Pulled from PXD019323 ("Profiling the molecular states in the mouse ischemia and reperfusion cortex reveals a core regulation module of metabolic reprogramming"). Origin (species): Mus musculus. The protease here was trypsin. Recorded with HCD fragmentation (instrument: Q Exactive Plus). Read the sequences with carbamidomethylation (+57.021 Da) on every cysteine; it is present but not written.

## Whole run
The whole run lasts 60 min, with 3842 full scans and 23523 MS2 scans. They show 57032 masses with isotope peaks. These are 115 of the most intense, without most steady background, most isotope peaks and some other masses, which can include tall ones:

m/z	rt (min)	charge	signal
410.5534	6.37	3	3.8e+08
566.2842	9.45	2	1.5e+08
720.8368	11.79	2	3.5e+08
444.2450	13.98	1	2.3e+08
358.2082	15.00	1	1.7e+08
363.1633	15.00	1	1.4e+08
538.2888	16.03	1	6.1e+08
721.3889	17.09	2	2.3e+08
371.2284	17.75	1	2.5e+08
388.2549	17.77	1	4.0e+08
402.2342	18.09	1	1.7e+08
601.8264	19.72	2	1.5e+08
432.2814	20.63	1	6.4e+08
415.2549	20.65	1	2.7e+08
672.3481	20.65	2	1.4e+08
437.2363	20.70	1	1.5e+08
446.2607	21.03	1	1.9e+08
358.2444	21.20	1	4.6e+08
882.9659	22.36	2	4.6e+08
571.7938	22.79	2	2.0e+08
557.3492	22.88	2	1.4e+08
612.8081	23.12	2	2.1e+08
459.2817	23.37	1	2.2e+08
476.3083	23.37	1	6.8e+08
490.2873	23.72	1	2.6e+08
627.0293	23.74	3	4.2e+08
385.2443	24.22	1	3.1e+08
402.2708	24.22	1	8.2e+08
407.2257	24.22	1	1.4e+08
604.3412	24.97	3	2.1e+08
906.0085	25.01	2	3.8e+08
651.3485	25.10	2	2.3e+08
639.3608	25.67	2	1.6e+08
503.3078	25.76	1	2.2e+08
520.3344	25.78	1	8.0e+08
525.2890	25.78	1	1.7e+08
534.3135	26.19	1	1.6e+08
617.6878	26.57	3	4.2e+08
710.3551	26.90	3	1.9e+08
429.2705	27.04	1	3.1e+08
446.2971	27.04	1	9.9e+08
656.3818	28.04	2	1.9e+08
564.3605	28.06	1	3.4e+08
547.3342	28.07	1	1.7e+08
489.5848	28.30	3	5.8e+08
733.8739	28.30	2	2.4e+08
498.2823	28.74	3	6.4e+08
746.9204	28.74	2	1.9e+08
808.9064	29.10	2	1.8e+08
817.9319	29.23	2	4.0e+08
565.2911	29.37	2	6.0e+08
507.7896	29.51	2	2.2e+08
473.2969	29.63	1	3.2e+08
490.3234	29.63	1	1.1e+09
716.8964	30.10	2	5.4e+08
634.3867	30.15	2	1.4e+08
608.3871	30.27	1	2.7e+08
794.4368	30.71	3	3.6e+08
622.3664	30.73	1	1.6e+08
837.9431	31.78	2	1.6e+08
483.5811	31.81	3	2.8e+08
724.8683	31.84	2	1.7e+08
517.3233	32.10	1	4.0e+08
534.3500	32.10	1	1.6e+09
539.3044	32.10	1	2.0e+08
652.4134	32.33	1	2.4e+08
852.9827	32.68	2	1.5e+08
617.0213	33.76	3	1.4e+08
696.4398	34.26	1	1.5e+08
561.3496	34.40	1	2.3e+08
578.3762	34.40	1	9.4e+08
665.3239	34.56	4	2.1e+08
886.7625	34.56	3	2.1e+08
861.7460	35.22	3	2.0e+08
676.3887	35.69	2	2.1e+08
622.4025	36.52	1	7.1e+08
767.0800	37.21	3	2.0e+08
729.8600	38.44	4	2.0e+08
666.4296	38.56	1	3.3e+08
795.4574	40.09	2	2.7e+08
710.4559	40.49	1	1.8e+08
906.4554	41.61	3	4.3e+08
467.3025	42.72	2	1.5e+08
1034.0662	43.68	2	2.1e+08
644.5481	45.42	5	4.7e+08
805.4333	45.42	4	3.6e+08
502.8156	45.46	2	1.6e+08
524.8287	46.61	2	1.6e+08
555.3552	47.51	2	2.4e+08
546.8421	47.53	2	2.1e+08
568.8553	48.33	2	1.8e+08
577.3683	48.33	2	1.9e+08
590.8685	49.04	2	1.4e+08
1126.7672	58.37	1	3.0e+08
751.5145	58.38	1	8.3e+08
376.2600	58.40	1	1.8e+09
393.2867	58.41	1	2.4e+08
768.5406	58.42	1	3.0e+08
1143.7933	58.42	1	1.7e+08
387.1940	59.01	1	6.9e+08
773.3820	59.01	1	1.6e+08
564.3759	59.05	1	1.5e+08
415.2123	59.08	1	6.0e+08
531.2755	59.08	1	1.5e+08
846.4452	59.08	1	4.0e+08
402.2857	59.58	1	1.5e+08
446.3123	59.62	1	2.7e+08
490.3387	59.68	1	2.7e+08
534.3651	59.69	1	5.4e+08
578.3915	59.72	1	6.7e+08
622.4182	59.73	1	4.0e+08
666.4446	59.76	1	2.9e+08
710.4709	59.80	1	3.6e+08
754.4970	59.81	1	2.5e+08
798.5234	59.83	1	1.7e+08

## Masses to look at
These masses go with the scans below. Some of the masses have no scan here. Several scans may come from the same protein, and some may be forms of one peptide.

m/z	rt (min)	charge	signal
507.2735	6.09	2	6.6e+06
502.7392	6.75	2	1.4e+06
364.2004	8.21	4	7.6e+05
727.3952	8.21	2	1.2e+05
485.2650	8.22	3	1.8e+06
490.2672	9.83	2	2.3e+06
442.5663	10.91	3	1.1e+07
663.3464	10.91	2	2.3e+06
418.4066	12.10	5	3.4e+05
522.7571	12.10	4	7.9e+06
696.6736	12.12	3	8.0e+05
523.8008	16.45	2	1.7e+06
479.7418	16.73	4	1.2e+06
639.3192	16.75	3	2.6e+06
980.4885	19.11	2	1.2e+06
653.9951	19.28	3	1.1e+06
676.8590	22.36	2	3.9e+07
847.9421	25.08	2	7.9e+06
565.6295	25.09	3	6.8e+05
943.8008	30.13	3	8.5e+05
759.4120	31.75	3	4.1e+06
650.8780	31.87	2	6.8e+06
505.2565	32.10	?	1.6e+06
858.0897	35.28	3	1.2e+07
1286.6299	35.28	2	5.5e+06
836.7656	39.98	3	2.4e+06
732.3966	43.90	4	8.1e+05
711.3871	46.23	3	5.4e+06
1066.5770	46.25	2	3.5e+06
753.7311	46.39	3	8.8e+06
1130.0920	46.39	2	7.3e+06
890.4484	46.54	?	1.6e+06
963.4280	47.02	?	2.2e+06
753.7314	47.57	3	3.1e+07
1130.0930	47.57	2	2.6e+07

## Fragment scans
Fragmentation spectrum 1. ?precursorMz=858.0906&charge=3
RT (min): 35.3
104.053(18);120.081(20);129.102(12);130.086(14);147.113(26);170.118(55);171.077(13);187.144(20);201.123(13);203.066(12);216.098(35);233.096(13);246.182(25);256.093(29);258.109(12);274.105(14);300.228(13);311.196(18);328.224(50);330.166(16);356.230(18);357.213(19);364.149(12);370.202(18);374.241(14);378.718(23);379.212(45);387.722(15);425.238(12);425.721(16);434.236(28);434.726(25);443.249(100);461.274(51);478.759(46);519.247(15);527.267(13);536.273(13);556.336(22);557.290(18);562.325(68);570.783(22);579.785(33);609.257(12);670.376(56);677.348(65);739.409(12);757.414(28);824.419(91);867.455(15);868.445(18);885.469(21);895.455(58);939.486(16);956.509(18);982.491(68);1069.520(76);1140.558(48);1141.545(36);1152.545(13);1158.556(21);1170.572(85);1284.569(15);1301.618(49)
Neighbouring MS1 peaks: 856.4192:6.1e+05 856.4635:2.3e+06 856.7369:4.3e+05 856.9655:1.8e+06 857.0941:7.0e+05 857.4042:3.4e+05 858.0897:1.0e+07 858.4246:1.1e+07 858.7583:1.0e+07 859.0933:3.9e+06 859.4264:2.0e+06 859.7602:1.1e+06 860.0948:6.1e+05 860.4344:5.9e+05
Top hit: LK[hydroxyisobutyryl]DLNSQADSLMTSSAFDTSQVK (confidence 90%)
Assignments:
immonium M: 104.053
immonium F: 120.081
y1-H2O+: 129.102
y1-NH3+: 130.086
y1+: 147.113
internal SL: 201.123
internal DS: 203.066
internal SQ: 216.098
internal MT: 233.096
y2+: 246.182
internal ADS-H2O: 256.093
internal ADS: 274.105
a2+: 300.228
b2-NH3+: 311.196
b2+: 328.224
internal K[hydroxyisobutyryl]D: 330.166
y3-H2O+: 356.230
y3-NH3+: 357.213
b6-H2O++: 370.202
y3+: 374.241
b6++: 379.212
b3-H2O+: 425.238
b7-H2O++: 434.236
b7-NH3++: 434.726
b3+: 443.249
y4+: 461.274
b8++: 478.759
b9-H2O++: 527.267
b9++: 536.273
b4+: 556.336
y5+: 562.325
b10-H2O++: 570.783
b10++: 579.785
b5+: 670.376
y6+: 677.348
b6-H2O+: 739.409
b6+: 757.414
y7+: 824.419
b7-H2O+: 867.455
b7-NH3+: 868.445
b7+: 885.469
y8+: 895.455
b8-NH3+: 939.486
b8+: 956.509
y9+: 982.491
y10+: 1069.520
b10-H2O+: 1140.558
b10-NH3+: 1141.545
y11-H2O+: 1152.545
b10+: 1158.556
y11+: 1170.572
y12-NH3+: 1284.569
y12+: 1301.618

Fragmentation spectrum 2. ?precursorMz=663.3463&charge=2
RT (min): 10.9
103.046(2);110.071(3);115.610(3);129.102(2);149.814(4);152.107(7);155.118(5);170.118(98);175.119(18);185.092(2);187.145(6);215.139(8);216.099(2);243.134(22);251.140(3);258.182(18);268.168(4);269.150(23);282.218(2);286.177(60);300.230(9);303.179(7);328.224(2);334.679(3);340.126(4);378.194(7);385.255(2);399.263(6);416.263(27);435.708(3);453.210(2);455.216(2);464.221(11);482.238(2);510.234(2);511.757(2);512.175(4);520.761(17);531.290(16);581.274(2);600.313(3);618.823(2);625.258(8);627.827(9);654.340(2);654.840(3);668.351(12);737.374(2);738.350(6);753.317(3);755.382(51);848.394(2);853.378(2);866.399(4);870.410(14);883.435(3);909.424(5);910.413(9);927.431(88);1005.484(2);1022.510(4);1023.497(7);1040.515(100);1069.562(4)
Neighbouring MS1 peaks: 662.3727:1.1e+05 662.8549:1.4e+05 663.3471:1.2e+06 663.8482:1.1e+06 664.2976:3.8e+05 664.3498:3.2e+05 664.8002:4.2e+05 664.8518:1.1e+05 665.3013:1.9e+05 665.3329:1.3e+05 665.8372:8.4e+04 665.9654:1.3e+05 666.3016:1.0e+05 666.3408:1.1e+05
Top hit: AK[hydroxyisobutyryl]LGDSHDLQR (confidence 90%)
Assignments:
immonium H: 110.071
y1+: 175.119
a2+: 258.182
b2-H2O+: 268.168
b2-NH3+: 269.150
b2+: 286.177
internal K[hydroxyisobutyryl]L-CO: 300.230
y2+: 303.179
internal K[hydroxyisobutyryl]L: 328.224
y5++: 334.679
internal DSH: 340.126
y6++: 378.194
b3+: 399.263
y3+: 416.263
y7++: 435.708
internal SHDL: 453.210
y8-H2O++: 455.216
y8++: 464.221
y9-H2O++: 511.757
y9++: 520.761
y4+: 531.290
y10-H2O++: 618.823
y10++: 627.827
parent-H2O++: 654.340
y5+: 668.351
y6-H2O+: 737.374
y6-NH3+: 738.350
y6+: 755.382
y7-NH3+: 853.378
y7+: 870.410
y8-H2O+: 909.424
y8+: 927.431
y9-H2O+: 1022.510
y9+: 1040.515

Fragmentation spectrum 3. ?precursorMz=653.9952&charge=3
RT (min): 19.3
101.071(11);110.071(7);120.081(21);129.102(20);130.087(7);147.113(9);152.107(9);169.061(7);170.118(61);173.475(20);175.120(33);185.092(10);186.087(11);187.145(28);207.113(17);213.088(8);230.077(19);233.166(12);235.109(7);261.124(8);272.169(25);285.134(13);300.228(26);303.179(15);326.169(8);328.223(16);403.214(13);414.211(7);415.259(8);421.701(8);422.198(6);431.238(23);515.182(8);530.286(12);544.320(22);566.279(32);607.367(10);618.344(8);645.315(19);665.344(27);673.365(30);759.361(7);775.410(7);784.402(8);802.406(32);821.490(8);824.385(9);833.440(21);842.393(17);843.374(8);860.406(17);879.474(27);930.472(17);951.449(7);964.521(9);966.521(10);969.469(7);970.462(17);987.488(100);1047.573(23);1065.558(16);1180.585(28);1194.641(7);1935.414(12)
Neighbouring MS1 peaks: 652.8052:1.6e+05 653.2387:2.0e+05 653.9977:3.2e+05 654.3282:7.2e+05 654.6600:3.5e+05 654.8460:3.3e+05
Top hit: K[hydroxyisobutyryl]LSDDNTIGQEEIQQR (confidence 85%)
Assignments:
immonium Q: 101.071
y1+: 175.120
internal GQ: 186.087
a1+: 187.145
internal DN: 230.077
a2+: 300.228
y2+: 303.179
b2+: 328.223
y3-NH3+: 414.211
b3+: 415.259
b7-H2O++: 421.701
b7-NH3++: 422.198
y3+: 431.238
b4+: 530.286
y4+: 544.320
b5+: 645.315
y5+: 673.365
b6+: 759.361
y6-H2O+: 784.402
y6+: 802.406
b7-H2O+: 842.393
b7-NH3+: 843.374
b7+: 860.406
y7+: 930.472
y8-H2O+: 969.469
y8-NH3+: 970.462
y8+: 987.488

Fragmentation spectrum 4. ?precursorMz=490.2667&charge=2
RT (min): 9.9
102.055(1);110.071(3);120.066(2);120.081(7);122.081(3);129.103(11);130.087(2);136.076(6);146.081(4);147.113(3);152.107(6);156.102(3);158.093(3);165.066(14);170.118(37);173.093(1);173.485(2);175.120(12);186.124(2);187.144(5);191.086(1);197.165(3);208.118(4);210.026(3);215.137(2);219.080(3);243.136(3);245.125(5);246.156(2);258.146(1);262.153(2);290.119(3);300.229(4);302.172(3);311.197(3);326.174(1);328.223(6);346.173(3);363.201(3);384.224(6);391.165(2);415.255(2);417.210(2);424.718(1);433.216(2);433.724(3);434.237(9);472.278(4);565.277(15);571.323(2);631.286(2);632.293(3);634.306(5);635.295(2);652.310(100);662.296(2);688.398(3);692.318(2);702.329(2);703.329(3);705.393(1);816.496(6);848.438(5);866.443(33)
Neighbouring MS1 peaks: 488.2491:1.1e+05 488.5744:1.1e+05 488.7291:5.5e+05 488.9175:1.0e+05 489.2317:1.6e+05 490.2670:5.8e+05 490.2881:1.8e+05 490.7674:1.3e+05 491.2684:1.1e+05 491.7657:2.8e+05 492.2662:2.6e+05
Top hit: IK[hydroxyisobutyryl]SMATSR (confidence 90%)
Assignments:
y1-NH3+: 158.093
internal AT: 173.093
y1+: 175.120
internal SM-CO: 191.086
internal SM: 219.080
y2-NH3+: 245.125
y2+: 262.153
internal SMA: 290.119
a2+: 300.229
internal K[hydroxyisobutyryl]S: 302.172
b2-NH3+: 311.197
b2+: 328.223
y3-NH3+: 346.173
y3+: 363.201
internal SMAT: 391.165
b3+: 415.255
y4-NH3+: 417.210
y7-H2O++: 424.718
y7++: 433.724
y4+: 434.237
y5+: 565.277
y6-H2O+: 634.306
y6+: 652.310
y7-H2O+: 848.438
y7+: 866.443

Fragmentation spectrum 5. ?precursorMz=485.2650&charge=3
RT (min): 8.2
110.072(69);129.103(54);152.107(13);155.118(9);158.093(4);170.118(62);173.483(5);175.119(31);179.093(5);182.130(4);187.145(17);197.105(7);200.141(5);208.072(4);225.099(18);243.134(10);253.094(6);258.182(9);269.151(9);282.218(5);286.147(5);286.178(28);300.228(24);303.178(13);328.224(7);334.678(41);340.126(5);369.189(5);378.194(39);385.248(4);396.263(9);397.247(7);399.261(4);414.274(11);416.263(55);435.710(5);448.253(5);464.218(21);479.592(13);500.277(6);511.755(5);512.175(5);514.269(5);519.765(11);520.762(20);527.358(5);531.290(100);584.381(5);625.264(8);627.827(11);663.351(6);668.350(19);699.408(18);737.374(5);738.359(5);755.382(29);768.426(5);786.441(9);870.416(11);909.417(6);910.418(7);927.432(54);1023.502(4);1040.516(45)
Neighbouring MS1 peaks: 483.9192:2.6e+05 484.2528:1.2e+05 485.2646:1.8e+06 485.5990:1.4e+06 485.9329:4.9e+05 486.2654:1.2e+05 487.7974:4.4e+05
Compared with scan 2, this peptide measures about 128.10 Da heavier. The peaks in common include scan 2's y6++, y7+, y7++, y8+, y8++, y9+, y9++ and y10++. Moved by the same mass: that scan's b2+ to 414.274 (b3+ here), b3+ to 527.358 (b4+ here).
Top hit: KAK[hydroxyisobutyryl]LGDSHDLQR (confidence 90%)
Assignments:
immonium H: 110.072
y1-NH3+: 158.093
y1+: 175.119
b2-H2O+: 182.130
internal SH-CO: 197.105
b2+: 200.141
internal SH: 225.099
internal HD: 253.094
internal AK[hydroxyisobutyryl]-CO: 258.182
internal AK[hydroxyisobutyryl]: 286.178
internal K[hydroxyisobutyryl]L-CO: 300.228
y2+: 303.178
internal K[hydroxyisobutyryl]L: 328.224
y5++: 334.678
internal DSH: 340.126
y6-H2O++: 369.189
y6++: 378.194
internal K[hydroxyisobutyryl]LG: 385.248
b3-H2O+: 396.263
b3-NH3+: 397.247
internal AK[hydroxyisobutyryl]L: 399.261
b3+: 414.274
y3+: 416.263
y7++: 435.710
y8++: 464.218
parent-NH3+++: 479.592
internal K[hydroxyisobutyryl]LGD: 500.277
y9-H2O++: 511.755
y4-NH3+: 514.269
b9++: 519.765
y9++: 520.762
b4+: 527.358
y4+: 531.290
b5+: 584.381
y10++: 627.827
y11++: 663.351
y5+: 668.350
b6+: 699.408
y6-H2O+: 737.374
y6-NH3+: 738.359
y6+: 755.382
b7-H2O+: 768.426
b7+: 786.441
y7+: 870.416
y8-H2O+: 909.417
y8+: 927.432
y9+: 1040.516

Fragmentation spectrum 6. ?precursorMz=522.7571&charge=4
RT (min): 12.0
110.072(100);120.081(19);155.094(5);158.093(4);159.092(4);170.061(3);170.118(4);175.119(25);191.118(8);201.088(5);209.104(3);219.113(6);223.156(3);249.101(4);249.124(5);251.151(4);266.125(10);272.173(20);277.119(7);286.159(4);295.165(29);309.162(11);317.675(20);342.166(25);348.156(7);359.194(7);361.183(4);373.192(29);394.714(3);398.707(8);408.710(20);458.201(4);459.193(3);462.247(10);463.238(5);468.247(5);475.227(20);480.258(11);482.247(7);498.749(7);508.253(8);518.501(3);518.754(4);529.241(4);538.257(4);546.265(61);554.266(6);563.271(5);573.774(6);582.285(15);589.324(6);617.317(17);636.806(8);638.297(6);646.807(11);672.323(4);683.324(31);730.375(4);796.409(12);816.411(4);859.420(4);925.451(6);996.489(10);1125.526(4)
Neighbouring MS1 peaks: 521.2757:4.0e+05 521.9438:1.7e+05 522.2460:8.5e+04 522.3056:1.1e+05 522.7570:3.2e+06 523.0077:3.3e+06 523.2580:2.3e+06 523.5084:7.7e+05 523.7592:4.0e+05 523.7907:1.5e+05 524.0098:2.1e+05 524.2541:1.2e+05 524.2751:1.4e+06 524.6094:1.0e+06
Top hit: HQK[hydroxyisobutyryl]HQAFEAELHANADR (confidence 90%)
Assignments:
immonium H: 110.072
immonium F: 120.081
y1-NH3+: 158.093
y1+: 175.119
internal AF-CO: 191.118
internal EA: 201.088
internal HA: 209.104
internal AF: 219.113
internal LH-CO: 223.156
b2-NH3+: 249.101
internal FE-CO: 249.124
internal LH: 251.151
b2+: 266.125
internal FE: 277.119
b4++: 309.162
y6++: 342.166
internal AFE: 348.156
y3+: 361.183
b5++: 373.192
y7++: 398.707
b6++: 408.710
y4-NH3+: 458.201
b3-H2O+: 462.247
y4+: 475.227
b3+: 480.258
b7++: 482.247
y9++: 498.749
parent-NH3++++: 518.501
parent-NH3++++ M+1: 518.754
y5-NH3+: 529.241
b8-NH3++: 538.257
y5+: 546.265
y10-H2O++: 554.266
y10++: 563.271
b9-NH3++: 573.774
b9++: 582.285
a4+: 589.324
b4+: 617.317
y11++: 636.806
b10-NH3++: 638.297
b10++: 646.807
y12++: 672.323
y6+: 683.324
y7+: 796.409
b6+: 816.411
y8+: 925.451
y9+: 996.489
y10+: 1125.526

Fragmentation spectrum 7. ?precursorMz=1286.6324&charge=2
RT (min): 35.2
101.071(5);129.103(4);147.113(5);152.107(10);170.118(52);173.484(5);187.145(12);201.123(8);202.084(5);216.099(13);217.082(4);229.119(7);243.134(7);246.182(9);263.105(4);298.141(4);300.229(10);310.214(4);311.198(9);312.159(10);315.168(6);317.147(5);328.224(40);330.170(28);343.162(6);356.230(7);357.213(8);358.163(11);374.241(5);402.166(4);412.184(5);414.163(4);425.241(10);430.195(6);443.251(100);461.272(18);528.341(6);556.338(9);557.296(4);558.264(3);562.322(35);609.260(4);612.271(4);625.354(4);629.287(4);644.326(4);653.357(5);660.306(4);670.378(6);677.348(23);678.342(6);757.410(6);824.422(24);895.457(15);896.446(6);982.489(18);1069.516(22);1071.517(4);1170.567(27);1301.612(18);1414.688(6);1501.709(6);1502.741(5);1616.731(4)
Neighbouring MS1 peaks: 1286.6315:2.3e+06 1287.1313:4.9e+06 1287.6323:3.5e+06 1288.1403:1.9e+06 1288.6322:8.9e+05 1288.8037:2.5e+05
The same neutral mass as scan 1, at another charge and at about the same time. Recurring here: that scan's y5+, y6+, y7+, y8+, y9+, y10+, y11+ and y12+.
Top hit: LK[hydroxyisobutyryl]DLNSQADSLMTSSAFDTSQVK (confidence 90%)
Assignments:
immonium Q: 101.071
y1-H2O+: 129.103
y1+: 147.113
internal SL: 201.123
internal NS: 202.084
internal SQ: 216.099
internal DT: 217.082
internal DL: 229.119
y2+: 246.182
internal FD: 263.105
a2+: 300.229
b2-H2O+: 310.214
b2-NH3+: 311.198
internal LNS: 315.168
internal TSQ: 317.147
b2+: 328.224
internal K[hydroxyisobutyryl]D: 330.170
internal DLN: 343.162
y3-H2O+: 356.230
y3-NH3+: 357.213
y3+: 374.241
internal SQAD: 402.166
b3-H2O+: 425.241
internal DLNS: 430.195
b3+: 443.251
y4+: 461.272
a4+: 528.341
b4+: 556.338
internal K[hydroxyisobutyryl]DLN: 557.296
y5+: 562.322
b5-NH3+: 653.357
b5+: 670.378
y6+: 677.348
b6+: 757.410
y7+: 824.422
y8+: 895.457
y9+: 982.489
y10+: 1069.516
y11+: 1170.567
y12+: 1301.612
y13+: 1414.688
y14+: 1501.709

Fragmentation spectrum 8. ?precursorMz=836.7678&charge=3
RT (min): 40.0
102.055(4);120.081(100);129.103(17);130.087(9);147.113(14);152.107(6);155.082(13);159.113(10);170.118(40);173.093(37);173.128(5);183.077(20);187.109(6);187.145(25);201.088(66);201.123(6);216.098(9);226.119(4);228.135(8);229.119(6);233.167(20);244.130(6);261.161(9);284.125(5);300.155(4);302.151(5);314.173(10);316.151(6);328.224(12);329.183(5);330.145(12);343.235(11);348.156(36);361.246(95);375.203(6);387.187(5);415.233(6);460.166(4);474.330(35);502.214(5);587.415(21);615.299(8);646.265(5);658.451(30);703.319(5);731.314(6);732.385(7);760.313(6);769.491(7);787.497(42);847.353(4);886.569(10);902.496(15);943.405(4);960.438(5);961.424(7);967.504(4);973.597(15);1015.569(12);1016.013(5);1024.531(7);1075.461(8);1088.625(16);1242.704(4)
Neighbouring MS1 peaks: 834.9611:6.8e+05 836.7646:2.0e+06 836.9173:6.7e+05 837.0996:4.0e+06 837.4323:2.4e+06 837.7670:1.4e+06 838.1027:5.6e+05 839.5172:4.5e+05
Top hit: EAFLNTEDKGDSLDSVEALIK[hydroxyisobutyryl]K (confidence 90%)
Assignments:
a1+: 102.055
immonium F: 120.081
y1-H2O+: 129.103
y1-NH3+: 130.087
y1+: 147.113
internal SV-CO: 159.113
a2+: 173.093
internal SL-CO: 173.128
b2-H2O+: 183.077
internal SV: 187.109
b2+: 201.088
internal SL: 201.123
internal NT: 216.098
internal LN: 228.135
internal LD: 229.119
internal FL-CO: 233.167
internal DK: 244.130
internal FL: 261.161
internal VEA: 300.155
internal EAL: 314.173
internal DSL: 316.151
internal IK[hydroxyisobutyryl]: 328.224
internal LNT: 329.183
b3-H2O+: 330.145
y2-H2O+: 343.235
b3+: 348.156
y2+: 361.246
internal FLN: 375.203
internal SVEA: 387.187
internal NTED: 460.166
y3+: 474.330
y4+: 587.415
y5+: 658.451
y6-H2O+: 769.491
y6+: 787.497
y7+: 886.569
y17++: 967.504
y8+: 973.597
y18-NH3++: 1016.013
y18++: 1024.531
y9+: 1088.625

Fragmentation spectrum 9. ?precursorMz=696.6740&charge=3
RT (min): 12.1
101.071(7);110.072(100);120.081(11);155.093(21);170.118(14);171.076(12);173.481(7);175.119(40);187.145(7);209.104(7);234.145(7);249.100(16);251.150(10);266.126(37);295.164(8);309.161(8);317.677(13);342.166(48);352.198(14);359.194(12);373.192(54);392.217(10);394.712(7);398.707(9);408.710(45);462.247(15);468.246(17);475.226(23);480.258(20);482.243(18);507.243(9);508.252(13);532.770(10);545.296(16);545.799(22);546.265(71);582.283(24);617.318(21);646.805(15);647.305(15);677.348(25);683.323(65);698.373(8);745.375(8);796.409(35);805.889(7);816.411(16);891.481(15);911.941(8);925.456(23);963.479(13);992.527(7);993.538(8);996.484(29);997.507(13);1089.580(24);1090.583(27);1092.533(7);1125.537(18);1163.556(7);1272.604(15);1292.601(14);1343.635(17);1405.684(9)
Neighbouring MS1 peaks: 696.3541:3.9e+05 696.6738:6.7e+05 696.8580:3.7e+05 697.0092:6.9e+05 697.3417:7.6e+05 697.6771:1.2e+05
The same neutral mass as scan 6, at another charge and at about the same time. Shared peaks include that scan's y5+, y6+, y6++, y7+, y7++, y8+, y9+ and y10+.
Top hit: HQK[hydroxyisobutyryl]HQAFEAELHANADR (confidence 90%)
Assignments:
immonium Q: 101.071
immonium H: 110.072
immonium F: 120.081
y1+: 175.119
internal HA: 209.104
b2-NH3+: 249.100
internal LH: 251.150
b2+: 266.126
b4++: 309.161
y6++: 342.166
internal K[hydroxyisobutyryl]H: 352.198
b5++: 373.192
y7++: 398.707
b6++: 408.710
b3-H2O+: 462.247
y4+: 475.226
b3+: 480.258
b7++: 482.243
y5+: 546.265
b9++: 582.283
b4+: 617.318
b10++: 646.805
b10++ M+1: 647.305
y6+: 683.323
b5+: 745.375
y7+: 796.409
b6+: 816.411
y15++: 911.941
y8+: 925.456
b7+: 963.479
y9+: 996.484
b8+: 1092.533
y10+: 1125.537
b9+: 1163.556
y11+: 1272.604
b10+: 1292.601
y12+: 1343.635
b11+: 1405.684

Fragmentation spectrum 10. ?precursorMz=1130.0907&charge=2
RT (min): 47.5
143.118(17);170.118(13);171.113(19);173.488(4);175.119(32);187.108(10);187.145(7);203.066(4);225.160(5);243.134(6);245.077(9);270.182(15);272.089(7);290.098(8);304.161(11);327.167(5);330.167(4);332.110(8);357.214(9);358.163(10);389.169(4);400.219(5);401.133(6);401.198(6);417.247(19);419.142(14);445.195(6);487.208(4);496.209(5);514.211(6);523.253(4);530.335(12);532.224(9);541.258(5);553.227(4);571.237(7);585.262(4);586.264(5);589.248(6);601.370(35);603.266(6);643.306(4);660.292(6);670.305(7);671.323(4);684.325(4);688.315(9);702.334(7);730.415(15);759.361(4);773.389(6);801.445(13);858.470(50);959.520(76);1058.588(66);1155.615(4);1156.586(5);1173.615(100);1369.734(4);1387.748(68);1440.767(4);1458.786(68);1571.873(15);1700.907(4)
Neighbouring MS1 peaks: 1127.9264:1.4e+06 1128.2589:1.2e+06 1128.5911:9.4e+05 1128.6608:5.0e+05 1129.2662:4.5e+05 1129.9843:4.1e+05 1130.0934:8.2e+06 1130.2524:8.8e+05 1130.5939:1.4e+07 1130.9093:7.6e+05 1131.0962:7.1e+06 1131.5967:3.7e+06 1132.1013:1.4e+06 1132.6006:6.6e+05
Top hit: GLVSSDELAK[hydroxyisobutyryl]DVTGAEALLER (confidence 90%)
Assignments:
a2+: 143.118
b2+: 171.113
y1+: 175.119
internal VS: 187.108
internal SD: 203.066
internal EL: 243.134
internal DE: 245.077
b3+: 270.182
internal SSD-H2O: 272.089
internal SSD: 290.098
y2+: 304.161
internal K[hydroxyisobutyryl]D: 330.167
internal SDE: 332.110
b4+: 357.214
internal DEL: 358.163
internal VSSD: 389.169
y3-NH3+: 400.219
y3+: 417.247
internal SSDE: 419.142
internal SDEL: 445.195
y4+: 530.335
b6-H2O+: 541.258
y5+: 601.370
b7-H2O+: 670.305
b7+: 688.315
y6+: 730.415
y7+: 801.445
y8+: 858.470
y9+: 959.520
y10+: 1058.588
y11-H2O+: 1155.615
y11-NH3+: 1156.586
y11+: 1173.615
y12-H2O+: 1369.734
y12+: 1387.748
y13-H2O+: 1440.767
y13+: 1458.786
y14+: 1571.873
y15+: 1700.907

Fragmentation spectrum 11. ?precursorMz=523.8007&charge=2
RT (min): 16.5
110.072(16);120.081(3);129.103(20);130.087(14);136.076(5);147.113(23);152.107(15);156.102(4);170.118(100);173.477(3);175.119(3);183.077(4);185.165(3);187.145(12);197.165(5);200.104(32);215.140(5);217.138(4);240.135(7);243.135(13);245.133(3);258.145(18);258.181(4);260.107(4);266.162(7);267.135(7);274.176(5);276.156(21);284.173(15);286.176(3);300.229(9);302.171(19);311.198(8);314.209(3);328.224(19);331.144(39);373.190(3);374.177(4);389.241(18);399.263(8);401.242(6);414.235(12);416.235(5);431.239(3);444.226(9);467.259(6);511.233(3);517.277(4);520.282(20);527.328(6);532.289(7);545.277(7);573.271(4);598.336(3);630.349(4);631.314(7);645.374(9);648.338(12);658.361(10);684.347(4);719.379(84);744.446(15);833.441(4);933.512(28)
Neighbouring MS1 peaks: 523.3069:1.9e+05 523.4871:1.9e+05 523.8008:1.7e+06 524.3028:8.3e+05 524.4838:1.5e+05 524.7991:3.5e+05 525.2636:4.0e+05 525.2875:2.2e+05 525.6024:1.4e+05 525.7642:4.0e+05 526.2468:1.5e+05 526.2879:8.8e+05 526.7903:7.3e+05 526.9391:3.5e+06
Top hit: LK[hydroxyisobutyryl]AQMIEK (confidence 90%)
Assignments:
y1-H2O+: 129.103
y1-NH3+: 130.087
y1+: 147.113
y2-H2O+: 258.145
y2+: 276.156
a2+: 300.229
b2-NH3+: 311.198
b2+: 328.224
internal AQM: 331.144
internal QMI: 373.190
internal MIE: 374.177
y3+: 389.241
b3+: 399.263
internal K[hydroxyisobutyryl]AQ: 414.235
internal AQMI: 444.226
y7++: 467.259
y4+: 520.282
internal K[hydroxyisobutyryl]AQM: 545.277
y5-NH3+: 631.314
y5+: 648.338
b5+: 658.361
y6+: 719.379
y7+: 933.512

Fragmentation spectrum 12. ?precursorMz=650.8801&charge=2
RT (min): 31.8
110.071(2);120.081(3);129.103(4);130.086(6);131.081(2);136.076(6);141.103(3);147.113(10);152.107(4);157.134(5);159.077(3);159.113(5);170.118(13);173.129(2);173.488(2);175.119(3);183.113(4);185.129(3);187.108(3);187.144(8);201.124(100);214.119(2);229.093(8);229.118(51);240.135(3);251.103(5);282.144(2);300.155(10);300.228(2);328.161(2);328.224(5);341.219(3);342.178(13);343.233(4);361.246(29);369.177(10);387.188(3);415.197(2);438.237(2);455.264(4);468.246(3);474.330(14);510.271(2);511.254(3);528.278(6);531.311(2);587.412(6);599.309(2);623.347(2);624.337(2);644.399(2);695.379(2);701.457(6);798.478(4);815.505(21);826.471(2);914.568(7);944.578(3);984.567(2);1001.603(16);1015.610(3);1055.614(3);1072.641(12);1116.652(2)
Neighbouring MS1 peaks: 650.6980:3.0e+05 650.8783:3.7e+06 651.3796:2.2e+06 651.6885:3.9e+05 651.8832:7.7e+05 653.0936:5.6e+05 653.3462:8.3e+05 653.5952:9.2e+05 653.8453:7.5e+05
Top hit: DLASVNNLLK[hydroxyisobutyryl]K (confidence 90%)
Assignments:
y1-H2O+: 129.103
y1-NH3+: 130.086
internal AS-CO: 131.081
y1+: 147.113
internal LA-CO: 157.134
internal AS: 159.077
internal SV-CO: 159.113
internal LA: 185.129
internal SV: 187.108
a2+: 201.124
internal VN: 214.119
internal NN: 229.093
b2+: 229.118
b3-H2O+: 282.144
b3+: 300.155
internal LK[hydroxyisobutyryl]-CO: 300.228
internal VNN: 328.161
internal LK[hydroxyisobutyryl]: 328.224
internal NLL: 341.219
internal NNL: 342.178
y2-H2O+: 343.233
y2+: 361.246
b4-H2O+: 369.177
b4+: 387.188
internal SVNN: 415.197
internal NNLL: 455.264
b5-H2O+: 468.246
y3+: 474.330
y4+: 587.412
y5+: 701.457
y6-NH3+: 798.478
y6+: 815.505
y7+: 914.568
y8-NH3+: 984.567
y8+: 1001.603
y9-NH3+: 1055.614
y9+: 1072.641

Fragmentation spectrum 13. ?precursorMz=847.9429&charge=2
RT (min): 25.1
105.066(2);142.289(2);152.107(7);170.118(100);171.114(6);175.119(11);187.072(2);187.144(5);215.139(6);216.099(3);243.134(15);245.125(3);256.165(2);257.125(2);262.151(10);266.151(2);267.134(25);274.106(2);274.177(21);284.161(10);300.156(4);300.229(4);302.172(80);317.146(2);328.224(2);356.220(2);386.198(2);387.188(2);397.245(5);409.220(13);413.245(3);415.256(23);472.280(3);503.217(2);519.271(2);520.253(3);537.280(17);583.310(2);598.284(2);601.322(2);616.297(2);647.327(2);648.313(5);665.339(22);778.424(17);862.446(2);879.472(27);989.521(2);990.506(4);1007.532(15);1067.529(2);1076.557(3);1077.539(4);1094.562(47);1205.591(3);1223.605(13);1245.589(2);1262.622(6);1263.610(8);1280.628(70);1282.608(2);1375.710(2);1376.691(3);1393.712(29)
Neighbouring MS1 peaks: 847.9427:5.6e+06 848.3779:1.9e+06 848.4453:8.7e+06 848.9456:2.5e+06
Top hit: SK[hydroxyisobutyryl]LGESQTLQQFSR (confidence 90%)
Assignments:
internal LG: 171.114
y1+: 175.119
internal GE: 187.072
internal TL-CO: 187.144
internal TL: 215.139
internal SQ: 216.099
y2-NH3+: 245.125
internal QQ: 257.125
y2+: 262.151
internal GES: 274.106
a2+: 274.177
b2-H2O+: 284.161
internal LGE: 300.156
internal K[hydroxyisobutyryl]L-CO: 300.229
b2+: 302.172
internal SQT: 317.146
internal K[hydroxyisobutyryl]L: 328.224
internal LGES: 387.188
b3-H2O+: 397.245
y3+: 409.220
b3+: 415.256
b4+: 472.280
y4-H2O+: 519.271
y4-NH3+: 520.253
y4+: 537.280
b5-H2O+: 583.310
b5+: 601.322
y5-H2O+: 647.327
y5-NH3+: 648.313
y5+: 665.339
y6+: 778.424
y7-NH3+: 862.446
y7+: 879.472
y8-H2O+: 989.521
y8-NH3+: 990.506
y8+: 1007.532
y9-H2O+: 1076.557
y9-NH3+: 1077.539
y9+: 1094.562
y10-H2O+: 1205.591
y10+: 1223.605
y11-H2O+: 1262.622
y11-NH3+: 1263.610
y11+: 1280.628
y12-H2O+: 1375.710
y12-NH3+: 1376.691
y12+: 1393.712

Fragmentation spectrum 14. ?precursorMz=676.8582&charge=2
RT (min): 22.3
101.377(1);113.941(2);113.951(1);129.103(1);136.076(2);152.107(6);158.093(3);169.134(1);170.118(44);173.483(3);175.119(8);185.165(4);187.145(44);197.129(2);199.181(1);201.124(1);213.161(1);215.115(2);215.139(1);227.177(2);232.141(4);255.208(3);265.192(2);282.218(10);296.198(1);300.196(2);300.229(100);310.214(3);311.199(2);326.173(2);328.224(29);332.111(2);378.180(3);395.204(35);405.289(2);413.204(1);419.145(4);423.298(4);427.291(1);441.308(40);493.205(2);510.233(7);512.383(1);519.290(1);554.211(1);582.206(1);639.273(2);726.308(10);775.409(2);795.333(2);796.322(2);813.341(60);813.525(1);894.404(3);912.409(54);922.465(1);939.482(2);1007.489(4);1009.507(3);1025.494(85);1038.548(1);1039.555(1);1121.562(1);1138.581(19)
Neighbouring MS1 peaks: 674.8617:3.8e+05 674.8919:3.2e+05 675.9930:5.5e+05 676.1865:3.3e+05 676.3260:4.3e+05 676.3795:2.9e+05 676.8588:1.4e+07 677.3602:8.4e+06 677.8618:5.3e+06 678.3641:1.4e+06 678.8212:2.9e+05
Top hit: K[hydroxyisobutyryl]LLVSSEDYGR (confidence 90%)
Assignments:
immonium Y: 136.076
y1-NH3+: 158.093
y1+: 175.119
internal LV-CO: 185.165
a1+: 187.145
internal LL-CO: 199.181
internal LV: 213.161
y2-NH3+: 215.115
internal LL: 227.177
y2+: 232.141
a2+: 300.229
b2-H2O+: 310.214
b2-NH3+: 311.199
b2+: 328.224
internal SED: 332.111
y3-NH3+: 378.180
y3+: 395.204
internal SSED: 419.145
b3-H2O+: 423.298
b3+: 441.308
y4-NH3+: 493.205
y4+: 510.233
y5+: 639.273
y6+: 726.308
y7-H2O+: 795.333
y7+: 813.341
y8-H2O+: 894.404
y8+: 912.409
y9-H2O+: 1007.489
y9+: 1025.494
y10+: 1138.581

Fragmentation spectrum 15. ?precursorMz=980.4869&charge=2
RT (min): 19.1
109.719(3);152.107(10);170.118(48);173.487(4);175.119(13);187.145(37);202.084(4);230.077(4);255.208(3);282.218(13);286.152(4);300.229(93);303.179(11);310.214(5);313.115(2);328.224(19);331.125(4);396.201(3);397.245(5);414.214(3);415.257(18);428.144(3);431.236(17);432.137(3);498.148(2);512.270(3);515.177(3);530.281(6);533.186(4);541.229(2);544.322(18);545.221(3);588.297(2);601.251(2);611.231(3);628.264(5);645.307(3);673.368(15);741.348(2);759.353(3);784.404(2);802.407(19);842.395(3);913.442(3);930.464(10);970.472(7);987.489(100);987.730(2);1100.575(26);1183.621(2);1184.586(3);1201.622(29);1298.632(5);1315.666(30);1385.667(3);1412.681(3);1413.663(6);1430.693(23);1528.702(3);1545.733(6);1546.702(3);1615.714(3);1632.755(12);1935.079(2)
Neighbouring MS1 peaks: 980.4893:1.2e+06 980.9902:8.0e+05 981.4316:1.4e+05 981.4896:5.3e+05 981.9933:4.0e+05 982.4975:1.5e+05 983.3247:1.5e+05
Same neutral mass as scan 3, at another charge and at about the same time. Shared peaks include scan 3's y1+, y2+, y3+, y4+, y5+, y6+, y7+ and y8+.
Top hit: K[hydroxyisobutyryl]LSDDNTIGQEEIQQR (confidence 90%)
Assignments:
y1+: 175.119
a1+: 187.145
internal DN-CO: 202.084
internal DN: 230.077
y2-NH3+: 286.152
a2+: 300.229
y2+: 303.179
b2-H2O+: 310.214
internal DNT-H2O: 313.115
b2+: 328.224
internal DNT: 331.125
b3-H2O+: 397.245
y3-NH3+: 414.214
b3+: 415.257
y3+: 431.236
internal SDDN: 432.137
b4-H2O+: 512.270
b4+: 530.281
y4+: 544.322
b5+: 645.307
y5+: 673.368
b6-H2O+: 741.348
b6+: 759.353
y6-H2O+: 784.404
y6+: 802.407
b7-H2O+: 842.395
y7-NH3+: 913.442
y7+: 930.464
y8-NH3+: 970.472
y8+: 987.489
y9+: 1100.575
y10-H2O+: 1183.621
y10-NH3+: 1184.586
y10+: 1201.622
y11-NH3+: 1298.632
y11+: 1315.666
y12-H2O+: 1412.681
y12-NH3+: 1413.663
y12+: 1430.693
y13-NH3+: 1528.702
y13+: 1545.733
y14-NH3+: 1615.714
y14+: 1632.755

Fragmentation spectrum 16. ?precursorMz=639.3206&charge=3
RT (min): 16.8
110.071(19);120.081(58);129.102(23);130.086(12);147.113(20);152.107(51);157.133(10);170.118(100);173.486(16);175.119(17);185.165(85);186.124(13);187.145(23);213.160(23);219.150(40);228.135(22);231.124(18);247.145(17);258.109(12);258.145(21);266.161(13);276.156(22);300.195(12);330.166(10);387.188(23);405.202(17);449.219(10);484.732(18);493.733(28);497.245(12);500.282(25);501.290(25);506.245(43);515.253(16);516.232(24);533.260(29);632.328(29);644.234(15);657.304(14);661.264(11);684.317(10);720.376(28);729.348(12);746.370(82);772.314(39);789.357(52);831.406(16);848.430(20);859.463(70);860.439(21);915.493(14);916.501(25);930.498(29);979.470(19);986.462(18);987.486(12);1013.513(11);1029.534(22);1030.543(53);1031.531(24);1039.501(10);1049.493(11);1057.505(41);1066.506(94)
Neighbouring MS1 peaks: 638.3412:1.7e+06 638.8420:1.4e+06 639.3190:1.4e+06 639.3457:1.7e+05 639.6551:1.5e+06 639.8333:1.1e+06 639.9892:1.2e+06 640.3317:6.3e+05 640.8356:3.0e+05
Top hit: KHEDFDK[hydroxyisobutyryl]AINVQEEK (confidence 85%)
Assignments:
immonium H: 110.071
immonium F: 120.081
y1-H2O+: 129.102
y1-NH3+: 130.086
y1+: 147.113
y2-H2O+: 258.145
b2+: 266.161
y2+: 276.156
y3-H2O+: 387.188
y3+: 405.202
b7-H2O++: 484.732
b7++: 493.733
y4-H2O+: 515.253
y4-NH3+: 516.232
y4+: 533.260
y5+: 632.328
b5+: 657.304
y6-NH3+: 729.348
y6+: 746.370
b6+: 772.314
y7+: 859.463
y8+: 930.498
b7+: 986.462
b8-H2O+: 1039.501
b8+: 1057.505

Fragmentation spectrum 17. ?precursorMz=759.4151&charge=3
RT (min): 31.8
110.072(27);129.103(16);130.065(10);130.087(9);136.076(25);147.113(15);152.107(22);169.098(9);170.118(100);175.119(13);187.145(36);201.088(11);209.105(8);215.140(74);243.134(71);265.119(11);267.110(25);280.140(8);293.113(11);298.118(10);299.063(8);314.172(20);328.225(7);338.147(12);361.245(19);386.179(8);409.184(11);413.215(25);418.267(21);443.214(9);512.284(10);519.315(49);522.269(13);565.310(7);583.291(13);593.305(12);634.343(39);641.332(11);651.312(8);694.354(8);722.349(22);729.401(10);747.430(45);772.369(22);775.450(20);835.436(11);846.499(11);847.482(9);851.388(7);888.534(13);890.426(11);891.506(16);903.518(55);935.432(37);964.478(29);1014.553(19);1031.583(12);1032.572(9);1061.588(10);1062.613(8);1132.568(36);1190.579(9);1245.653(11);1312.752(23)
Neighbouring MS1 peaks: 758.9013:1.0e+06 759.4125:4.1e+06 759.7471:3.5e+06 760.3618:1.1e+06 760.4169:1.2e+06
Top hit: LEAELAAHEPAIQGVLDTGK[hydroxyisobutyryl]K (confidence 90%)
Assignments:
immonium H: 110.072
y1-H2O+: 129.103
y1-NH3+: 130.087
y1+: 147.113
internal PA: 169.098
internal EA: 201.088
internal AH: 209.105
a2+: 215.140
b2+: 243.134
internal HE: 267.110
internal AAH: 280.140
b3+: 314.172
internal AHE: 338.147
y2+: 361.245
internal AAHE: 409.184
y3+: 418.267
b4+: 443.214
y4+: 519.315
b10-H2O++: 522.269
y5+: 634.343
y6+: 747.430
b8+: 835.436
y7+: 846.499
y8+: 903.518
b9+: 964.478
y9-NH3+: 1014.553
y9+: 1031.583
b11+: 1132.568
b12+: 1245.653
y12+: 1312.752

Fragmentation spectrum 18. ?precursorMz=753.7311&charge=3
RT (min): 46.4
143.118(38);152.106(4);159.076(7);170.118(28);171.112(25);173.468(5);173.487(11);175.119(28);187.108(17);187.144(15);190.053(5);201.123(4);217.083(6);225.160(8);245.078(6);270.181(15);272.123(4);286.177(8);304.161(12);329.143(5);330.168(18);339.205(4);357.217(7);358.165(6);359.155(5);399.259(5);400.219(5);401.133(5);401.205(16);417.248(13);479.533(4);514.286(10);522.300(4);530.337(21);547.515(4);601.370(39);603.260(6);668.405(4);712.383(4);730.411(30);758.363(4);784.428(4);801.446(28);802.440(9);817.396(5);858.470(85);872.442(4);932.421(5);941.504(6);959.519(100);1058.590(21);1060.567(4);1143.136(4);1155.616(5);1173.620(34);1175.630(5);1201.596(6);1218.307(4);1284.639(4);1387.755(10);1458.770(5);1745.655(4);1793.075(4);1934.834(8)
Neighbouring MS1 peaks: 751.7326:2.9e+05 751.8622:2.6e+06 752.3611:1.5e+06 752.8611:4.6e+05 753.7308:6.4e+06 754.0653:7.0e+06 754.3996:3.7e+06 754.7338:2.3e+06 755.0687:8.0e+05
Same neutral mass as scan 10, at another charge. The peaks in common include that scan's y6+, y7+, y8+, y9+, y10+, y11+, y12+ and y13+.
Top hit: GLVSSDELAK[hydroxyisobutyryl]DVTGAEALLER (confidence 90%)
Assignments:
a2+: 143.118
internal TG: 159.076
b2+: 171.112
y1+: 175.119
internal VS: 187.108
internal VT: 201.123
internal DE-CO: 217.083
internal DE: 245.078
b3+: 270.181
internal AEA: 272.123
internal AK[hydroxyisobutyryl]: 286.177
y2+: 304.161
internal K[hydroxyisobutyryl]D: 330.168
b4-H2O+: 339.205
b4+: 357.217
internal TGAE: 359.155
internal LAK[hydroxyisobutyryl]: 399.259
y3-NH3+: 400.219
internal AK[hydroxyisobutyryl]D: 401.205
y3+: 417.248
internal LAK[hydroxyisobutyryl]D: 514.286
y4+: 530.337
y5+: 601.370
y6+: 730.411
y7-NH3+: 784.428
y7+: 801.446
y8+: 858.470
b9+: 872.442
y9-H2O+: 941.504
y9+: 959.519
y10+: 1058.590
y11-H2O+: 1155.616
y11+: 1173.620
b11+: 1201.596
y12+: 1387.755
y13+: 1458.770

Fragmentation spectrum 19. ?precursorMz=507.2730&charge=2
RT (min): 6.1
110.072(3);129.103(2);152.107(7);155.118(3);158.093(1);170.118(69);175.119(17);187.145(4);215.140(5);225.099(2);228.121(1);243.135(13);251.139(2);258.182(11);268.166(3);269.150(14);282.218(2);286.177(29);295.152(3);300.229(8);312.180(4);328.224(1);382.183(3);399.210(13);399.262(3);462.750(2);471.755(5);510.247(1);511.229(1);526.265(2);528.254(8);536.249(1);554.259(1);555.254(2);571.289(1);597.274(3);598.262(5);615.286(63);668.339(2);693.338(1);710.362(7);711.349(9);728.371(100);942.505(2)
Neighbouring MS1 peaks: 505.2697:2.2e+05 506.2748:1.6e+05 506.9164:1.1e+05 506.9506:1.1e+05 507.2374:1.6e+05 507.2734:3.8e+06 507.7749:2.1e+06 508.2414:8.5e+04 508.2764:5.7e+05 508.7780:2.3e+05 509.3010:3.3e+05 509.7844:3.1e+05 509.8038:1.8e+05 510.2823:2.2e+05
Top hit: AK[hydroxyisobutyryl]LSESHR (confidence 90%)
Assignments:
immonium H: 110.072
y1-NH3+: 158.093
y1+: 175.119
internal SH: 225.099
a2+: 258.182
b2-H2O+: 268.166
b2-NH3+: 269.150
b2+: 286.177
y2-NH3+: 295.152
internal K[hydroxyisobutyryl]L-CO: 300.229
y2+: 312.180
internal K[hydroxyisobutyryl]L: 328.224
y3-NH3+: 382.183
y3+: 399.210
b3+: 399.262
y7-H2O++: 462.750
y7++: 471.755
y4-H2O+: 510.247
y4-NH3+: 511.229
y4+: 528.254
y5-H2O+: 597.274
y5-NH3+: 598.262
y5+: 615.286
y6-H2O+: 710.362
y6-NH3+: 711.349
y6+: 728.371
y7+: 942.505

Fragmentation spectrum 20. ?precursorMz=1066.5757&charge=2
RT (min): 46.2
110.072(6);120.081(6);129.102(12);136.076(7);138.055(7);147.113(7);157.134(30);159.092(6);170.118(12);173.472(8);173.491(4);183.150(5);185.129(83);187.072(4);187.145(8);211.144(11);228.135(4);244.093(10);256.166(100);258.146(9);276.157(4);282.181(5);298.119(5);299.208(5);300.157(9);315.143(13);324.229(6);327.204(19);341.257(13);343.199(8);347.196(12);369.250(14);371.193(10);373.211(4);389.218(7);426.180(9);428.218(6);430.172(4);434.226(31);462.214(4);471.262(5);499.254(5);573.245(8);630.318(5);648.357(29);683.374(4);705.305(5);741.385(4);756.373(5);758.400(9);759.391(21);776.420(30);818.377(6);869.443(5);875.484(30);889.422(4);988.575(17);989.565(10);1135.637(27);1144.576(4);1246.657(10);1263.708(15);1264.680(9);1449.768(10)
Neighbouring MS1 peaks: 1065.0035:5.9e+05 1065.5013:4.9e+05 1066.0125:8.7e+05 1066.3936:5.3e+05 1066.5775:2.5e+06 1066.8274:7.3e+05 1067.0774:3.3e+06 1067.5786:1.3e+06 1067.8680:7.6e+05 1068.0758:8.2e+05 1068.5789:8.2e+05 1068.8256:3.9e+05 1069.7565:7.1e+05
Top hit: LAALADQWQFLVQK[hydroxyisobutyryl]SAEK (confidence 90%)
Assignments:
immonium F: 120.081
y1-H2O+: 129.102
y1+: 147.113
a2+: 157.134
immonium W: 159.092
b2+: 185.129
internal AD: 187.072
internal VQ: 228.135
internal DQ: 244.093
b3+: 256.166
y2-H2O+: 258.146
y2+: 276.157
internal LAD: 300.157
internal AALA: 327.204
a4+: 341.257
internal QK[hydroxyisobutyryl]: 343.199
y3+: 347.196
b4+: 369.250
internal ALAD: 371.193
internal K[hydroxyisobutyryl]SA: 373.211
internal QFL: 389.218
internal LADQ: 428.218
internal DQW: 430.172
y4+: 434.226
internal WQF: 462.214
y5+: 648.357
b7+: 683.374
y6-H2O+: 758.400
y6-NH3+: 759.391
y6+: 776.420
b8+: 869.443
y7+: 875.484
y8+: 988.575
y9+: 1135.637
b10+: 1144.576
y10-NH3+: 1246.657
y10+: 1263.708
y11+: 1449.768

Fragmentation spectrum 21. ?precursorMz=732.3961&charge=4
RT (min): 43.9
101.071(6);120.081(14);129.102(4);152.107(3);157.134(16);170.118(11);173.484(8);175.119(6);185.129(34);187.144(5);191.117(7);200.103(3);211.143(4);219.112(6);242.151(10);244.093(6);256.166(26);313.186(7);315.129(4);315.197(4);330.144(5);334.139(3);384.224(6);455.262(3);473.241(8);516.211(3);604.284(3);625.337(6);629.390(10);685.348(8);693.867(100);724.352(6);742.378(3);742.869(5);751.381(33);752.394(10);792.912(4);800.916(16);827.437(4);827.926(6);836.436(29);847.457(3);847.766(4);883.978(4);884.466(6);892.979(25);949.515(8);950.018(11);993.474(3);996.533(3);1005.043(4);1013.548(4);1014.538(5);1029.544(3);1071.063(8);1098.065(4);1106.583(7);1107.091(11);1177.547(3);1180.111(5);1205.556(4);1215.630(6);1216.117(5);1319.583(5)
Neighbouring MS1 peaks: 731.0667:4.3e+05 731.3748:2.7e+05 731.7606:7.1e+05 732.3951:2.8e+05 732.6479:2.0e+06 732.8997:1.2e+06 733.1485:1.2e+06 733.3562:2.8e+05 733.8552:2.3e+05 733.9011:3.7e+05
Top hit: IAALQAFADQLIAVDHYAK[hydroxyisobutyryl]GDIANRR (confidence 85%)
Assignments:
immonium Q: 101.071
immonium F: 120.081
a2+: 157.134
y1+: 175.119
b2+: 185.129
internal AF-CO: 191.117
internal QA: 200.103
internal AF: 219.112
internal LQ: 242.151
internal DQ: 244.093
b3+: 256.166
internal ALQ: 313.186
internal ADQ: 315.129
y5++: 315.197
internal FAD: 334.139
internal AALQ: 384.224
y10++: 625.337
y5+: 629.390
y11-NH3++: 685.348
y11++: 693.867
y12-H2O++: 742.378
y12-NH3++: 742.869
y12++: 751.381
y13++: 800.916
y14-H2O++: 827.437
y14-NH3++: 827.926
y14++: 836.436
y15-H2O++: 883.978
b9-NH3+: 884.466
y15++: 892.979
y16++: 949.515
y16++ M+1: 950.018
y17-NH3++: 1005.043
y17++: 1013.548
b10+: 1029.544
y18++: 1071.063
y19-NH3++: 1098.065
y19++: 1106.583
y19++ M+1: 1107.091
y20++: 1180.111
y21++: 1215.630

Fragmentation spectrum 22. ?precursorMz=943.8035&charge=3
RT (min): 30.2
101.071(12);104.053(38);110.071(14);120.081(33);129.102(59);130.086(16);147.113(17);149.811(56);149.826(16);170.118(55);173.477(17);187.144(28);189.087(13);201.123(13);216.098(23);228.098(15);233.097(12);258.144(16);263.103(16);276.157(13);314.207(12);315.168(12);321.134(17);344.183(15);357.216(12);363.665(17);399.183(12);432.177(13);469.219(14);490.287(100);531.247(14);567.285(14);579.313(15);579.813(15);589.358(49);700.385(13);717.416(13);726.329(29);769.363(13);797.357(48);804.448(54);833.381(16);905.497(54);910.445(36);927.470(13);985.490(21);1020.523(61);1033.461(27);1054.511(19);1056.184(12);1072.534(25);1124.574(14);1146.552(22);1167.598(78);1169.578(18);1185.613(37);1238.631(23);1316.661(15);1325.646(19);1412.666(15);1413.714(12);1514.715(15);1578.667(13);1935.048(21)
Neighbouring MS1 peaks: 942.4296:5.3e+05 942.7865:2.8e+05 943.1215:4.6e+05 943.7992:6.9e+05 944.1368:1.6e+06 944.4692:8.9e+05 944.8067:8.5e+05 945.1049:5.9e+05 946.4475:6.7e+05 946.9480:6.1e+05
Top hit: LKDLNSQADSLMTSSAFDTSQVK[hydroxyisobutyryl]EK (confidence 90%)
Assignments:
immonium Q: 101.071
immonium M: 104.053
immonium F: 120.081
y1-H2O+: 129.102
y1-NH3+: 130.086
y1+: 147.113
internal TS: 189.087
internal SL: 201.123
internal SQ: 216.098
internal MT: 233.097
y2-H2O+: 258.144
internal FD: 263.103
y2+: 276.157
internal VK[hydroxyisobutyryl]: 314.207
internal LNS: 315.168
internal K[hydroxyisobutyryl]E: 344.183
b3+: 357.216
y3+: 490.287
y4+: 589.358
y5-NH3+: 700.385
y5+: 717.416
y6+: 804.448
y7+: 905.497
b9+: 985.490
y8+: 1020.523
b10-H2O+: 1054.511
b10+: 1072.534
y9+: 1167.598
b11+: 1185.613
y10+: 1238.631
b12+: 1316.661
y11+: 1325.646

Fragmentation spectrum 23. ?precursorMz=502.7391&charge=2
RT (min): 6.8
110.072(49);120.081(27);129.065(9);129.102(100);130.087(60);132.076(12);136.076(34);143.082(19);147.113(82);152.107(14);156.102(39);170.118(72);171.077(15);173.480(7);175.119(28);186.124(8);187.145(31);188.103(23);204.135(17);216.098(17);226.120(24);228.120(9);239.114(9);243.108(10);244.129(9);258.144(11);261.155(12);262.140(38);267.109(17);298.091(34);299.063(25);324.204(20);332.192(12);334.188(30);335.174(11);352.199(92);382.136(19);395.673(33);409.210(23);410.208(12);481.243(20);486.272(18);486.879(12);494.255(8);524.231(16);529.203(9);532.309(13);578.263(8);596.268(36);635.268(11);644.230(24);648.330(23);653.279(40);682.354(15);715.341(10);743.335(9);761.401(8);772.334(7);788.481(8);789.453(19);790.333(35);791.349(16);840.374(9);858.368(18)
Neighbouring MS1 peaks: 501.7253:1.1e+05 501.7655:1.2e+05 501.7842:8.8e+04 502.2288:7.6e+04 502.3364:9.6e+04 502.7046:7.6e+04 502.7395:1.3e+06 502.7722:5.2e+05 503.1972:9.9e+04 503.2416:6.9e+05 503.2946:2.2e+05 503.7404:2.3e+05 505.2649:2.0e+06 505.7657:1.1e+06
Top hit: K[hydroxyisobutyryl]HEDFDK (confidence 90%)
Assignments:
immonium H: 110.072
immonium F: 120.081
y1-H2O+: 129.102
y1-NH3+: 130.087
y1+: 147.113
a1+: 187.145
internal HE-CO: 239.114
y2-H2O+: 244.129
y2+: 262.140
internal HE: 267.109
a2+: 324.204
b2-H2O+: 334.188
b2-NH3+: 335.174
b2+: 352.199
internal HED: 382.136
y6++: 395.673
y3+: 409.210
b3+: 481.243
y4+: 524.231
internal HEDF: 529.203
b4-H2O+: 578.263
b4+: 596.268
y5-H2O+: 635.268
y5+: 653.279
a5+: 715.341
b5+: 743.335
y6-H2O+: 772.334
y6+: 790.333
b6+: 858.368

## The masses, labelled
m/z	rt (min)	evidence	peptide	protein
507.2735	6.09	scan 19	AK[hydroxyisobutyryl]LSESHR	Sptan1
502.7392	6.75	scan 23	K[hydroxyisobutyryl]HEDFDK	Sptan1
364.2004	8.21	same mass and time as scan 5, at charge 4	KAK[hydroxyisobutyryl]LGDSHDLQR	Sptan1
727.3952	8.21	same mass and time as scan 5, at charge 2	KAK[hydroxyisobutyryl]LGDSHDLQR	Sptan1
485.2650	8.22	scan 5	KAK[hydroxyisobutyryl]LGDSHDLQR	Sptan1
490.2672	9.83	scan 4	IK[hydroxyisobutyryl]SMATSR	Sptan1
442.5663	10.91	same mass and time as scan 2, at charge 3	AK[hydroxyisobutyryl]LGDSHDLQR	Sptan1
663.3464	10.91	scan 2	AK[hydroxyisobutyryl]LGDSHDLQR	Sptan1
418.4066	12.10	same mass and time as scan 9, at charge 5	HQK[hydroxyisobutyryl]HQAFEAELHANADR	Sptan1
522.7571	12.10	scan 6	HQK[hydroxyisobutyryl]HQAFEAELHANADR	Sptan1
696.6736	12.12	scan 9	HQK[hydroxyisobutyryl]HQAFEAELHANADR	Sptan1
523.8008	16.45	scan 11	LK[hydroxyisobutyryl]AQMIEK	Sptan1
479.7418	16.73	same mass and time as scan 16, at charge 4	KHEDFDK[hydroxyisobutyryl]AINVQEEK	Sptan1
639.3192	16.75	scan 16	KHEDFDK[hydroxyisobutyryl]AINVQEEK	Sptan1
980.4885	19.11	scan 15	K[hydroxyisobutyryl]LSDDNTIGQEEIQQR	Sptan1
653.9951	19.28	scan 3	K[hydroxyisobutyryl]LSDDNTIGQEEIQQR	Sptan1
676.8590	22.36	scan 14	K[hydroxyisobutyryl]LLVSSEDYGR	Sptan1
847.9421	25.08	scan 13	SK[hydroxyisobutyryl]LGESQTLQQFSR	Sptan1
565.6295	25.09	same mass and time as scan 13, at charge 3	SK[hydroxyisobutyryl]LGESQTLQQFSR	Sptan1
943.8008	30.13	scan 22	LKDLNSQADSLMTSSAFDTSQVK[hydroxyisobutyryl]EK	Sptan1
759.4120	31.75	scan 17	LEAELAAHEPAIQGVLDTGK[hydroxyisobutyryl]K	Sptan1
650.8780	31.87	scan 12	DLASVNNLLK[hydroxyisobutyryl]K	Sptan1
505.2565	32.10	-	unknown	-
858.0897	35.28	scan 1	LK[hydroxyisobutyryl]DLNSQADSLMTSSAFDTSQVK	Sptan1
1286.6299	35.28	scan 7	LK[hydroxyisobutyryl]DLNSQADSLMTSSAFDTSQVK	Sptan1
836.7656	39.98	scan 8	EAFLNTEDKGDSLDSVEALIK[hydroxyisobutyryl]K	Sptan1
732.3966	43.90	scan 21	IAALQAFADQLIAVDHYAK[hydroxyisobutyryl]GDIANRR	Sptan1
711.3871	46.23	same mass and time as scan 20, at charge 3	LAALADQWQFLVQK[hydroxyisobutyryl]SAEK	Sptan1
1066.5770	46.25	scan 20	LAALADQWQFLVQK[hydroxyisobutyryl]SAEK	Sptan1
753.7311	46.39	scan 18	GLVSSDELAK[hydroxyisobutyryl]DVTGAEALLER	Sptan1
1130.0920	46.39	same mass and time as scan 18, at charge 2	GLVSSDELAK[hydroxyisobutyryl]DVTGAEALLER	Sptan1
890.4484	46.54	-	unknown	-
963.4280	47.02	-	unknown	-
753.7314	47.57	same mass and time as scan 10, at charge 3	GLVSSDELAK[hydroxyisobutyryl]DVTGAEALLER	Sptan1
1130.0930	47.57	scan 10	GLVSSDELAK[hydroxyisobutyryl]DVTGAEALLER	Sptan1

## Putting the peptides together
- Scans 1, 2, 3, 4, 5, 6, 7, 8, 9, 10, 11, 12, 13, 14, 15, 16, 17, 18, 19, 20, 21, 22 and 23: 19 peptides of Spectrin alpha chain, non-erythrocytic 1 (Sptan1, P16546). These scans cover residues 1332-1343, 1360-1380, 1465-1526, 1536-1543, 1545-1558, 1589-1605, 1633-1650, 1689-1699, 1714-1738, 1749-1756, 1758-1765, 1784-1794 and 1809-1844 of its 2472 residues.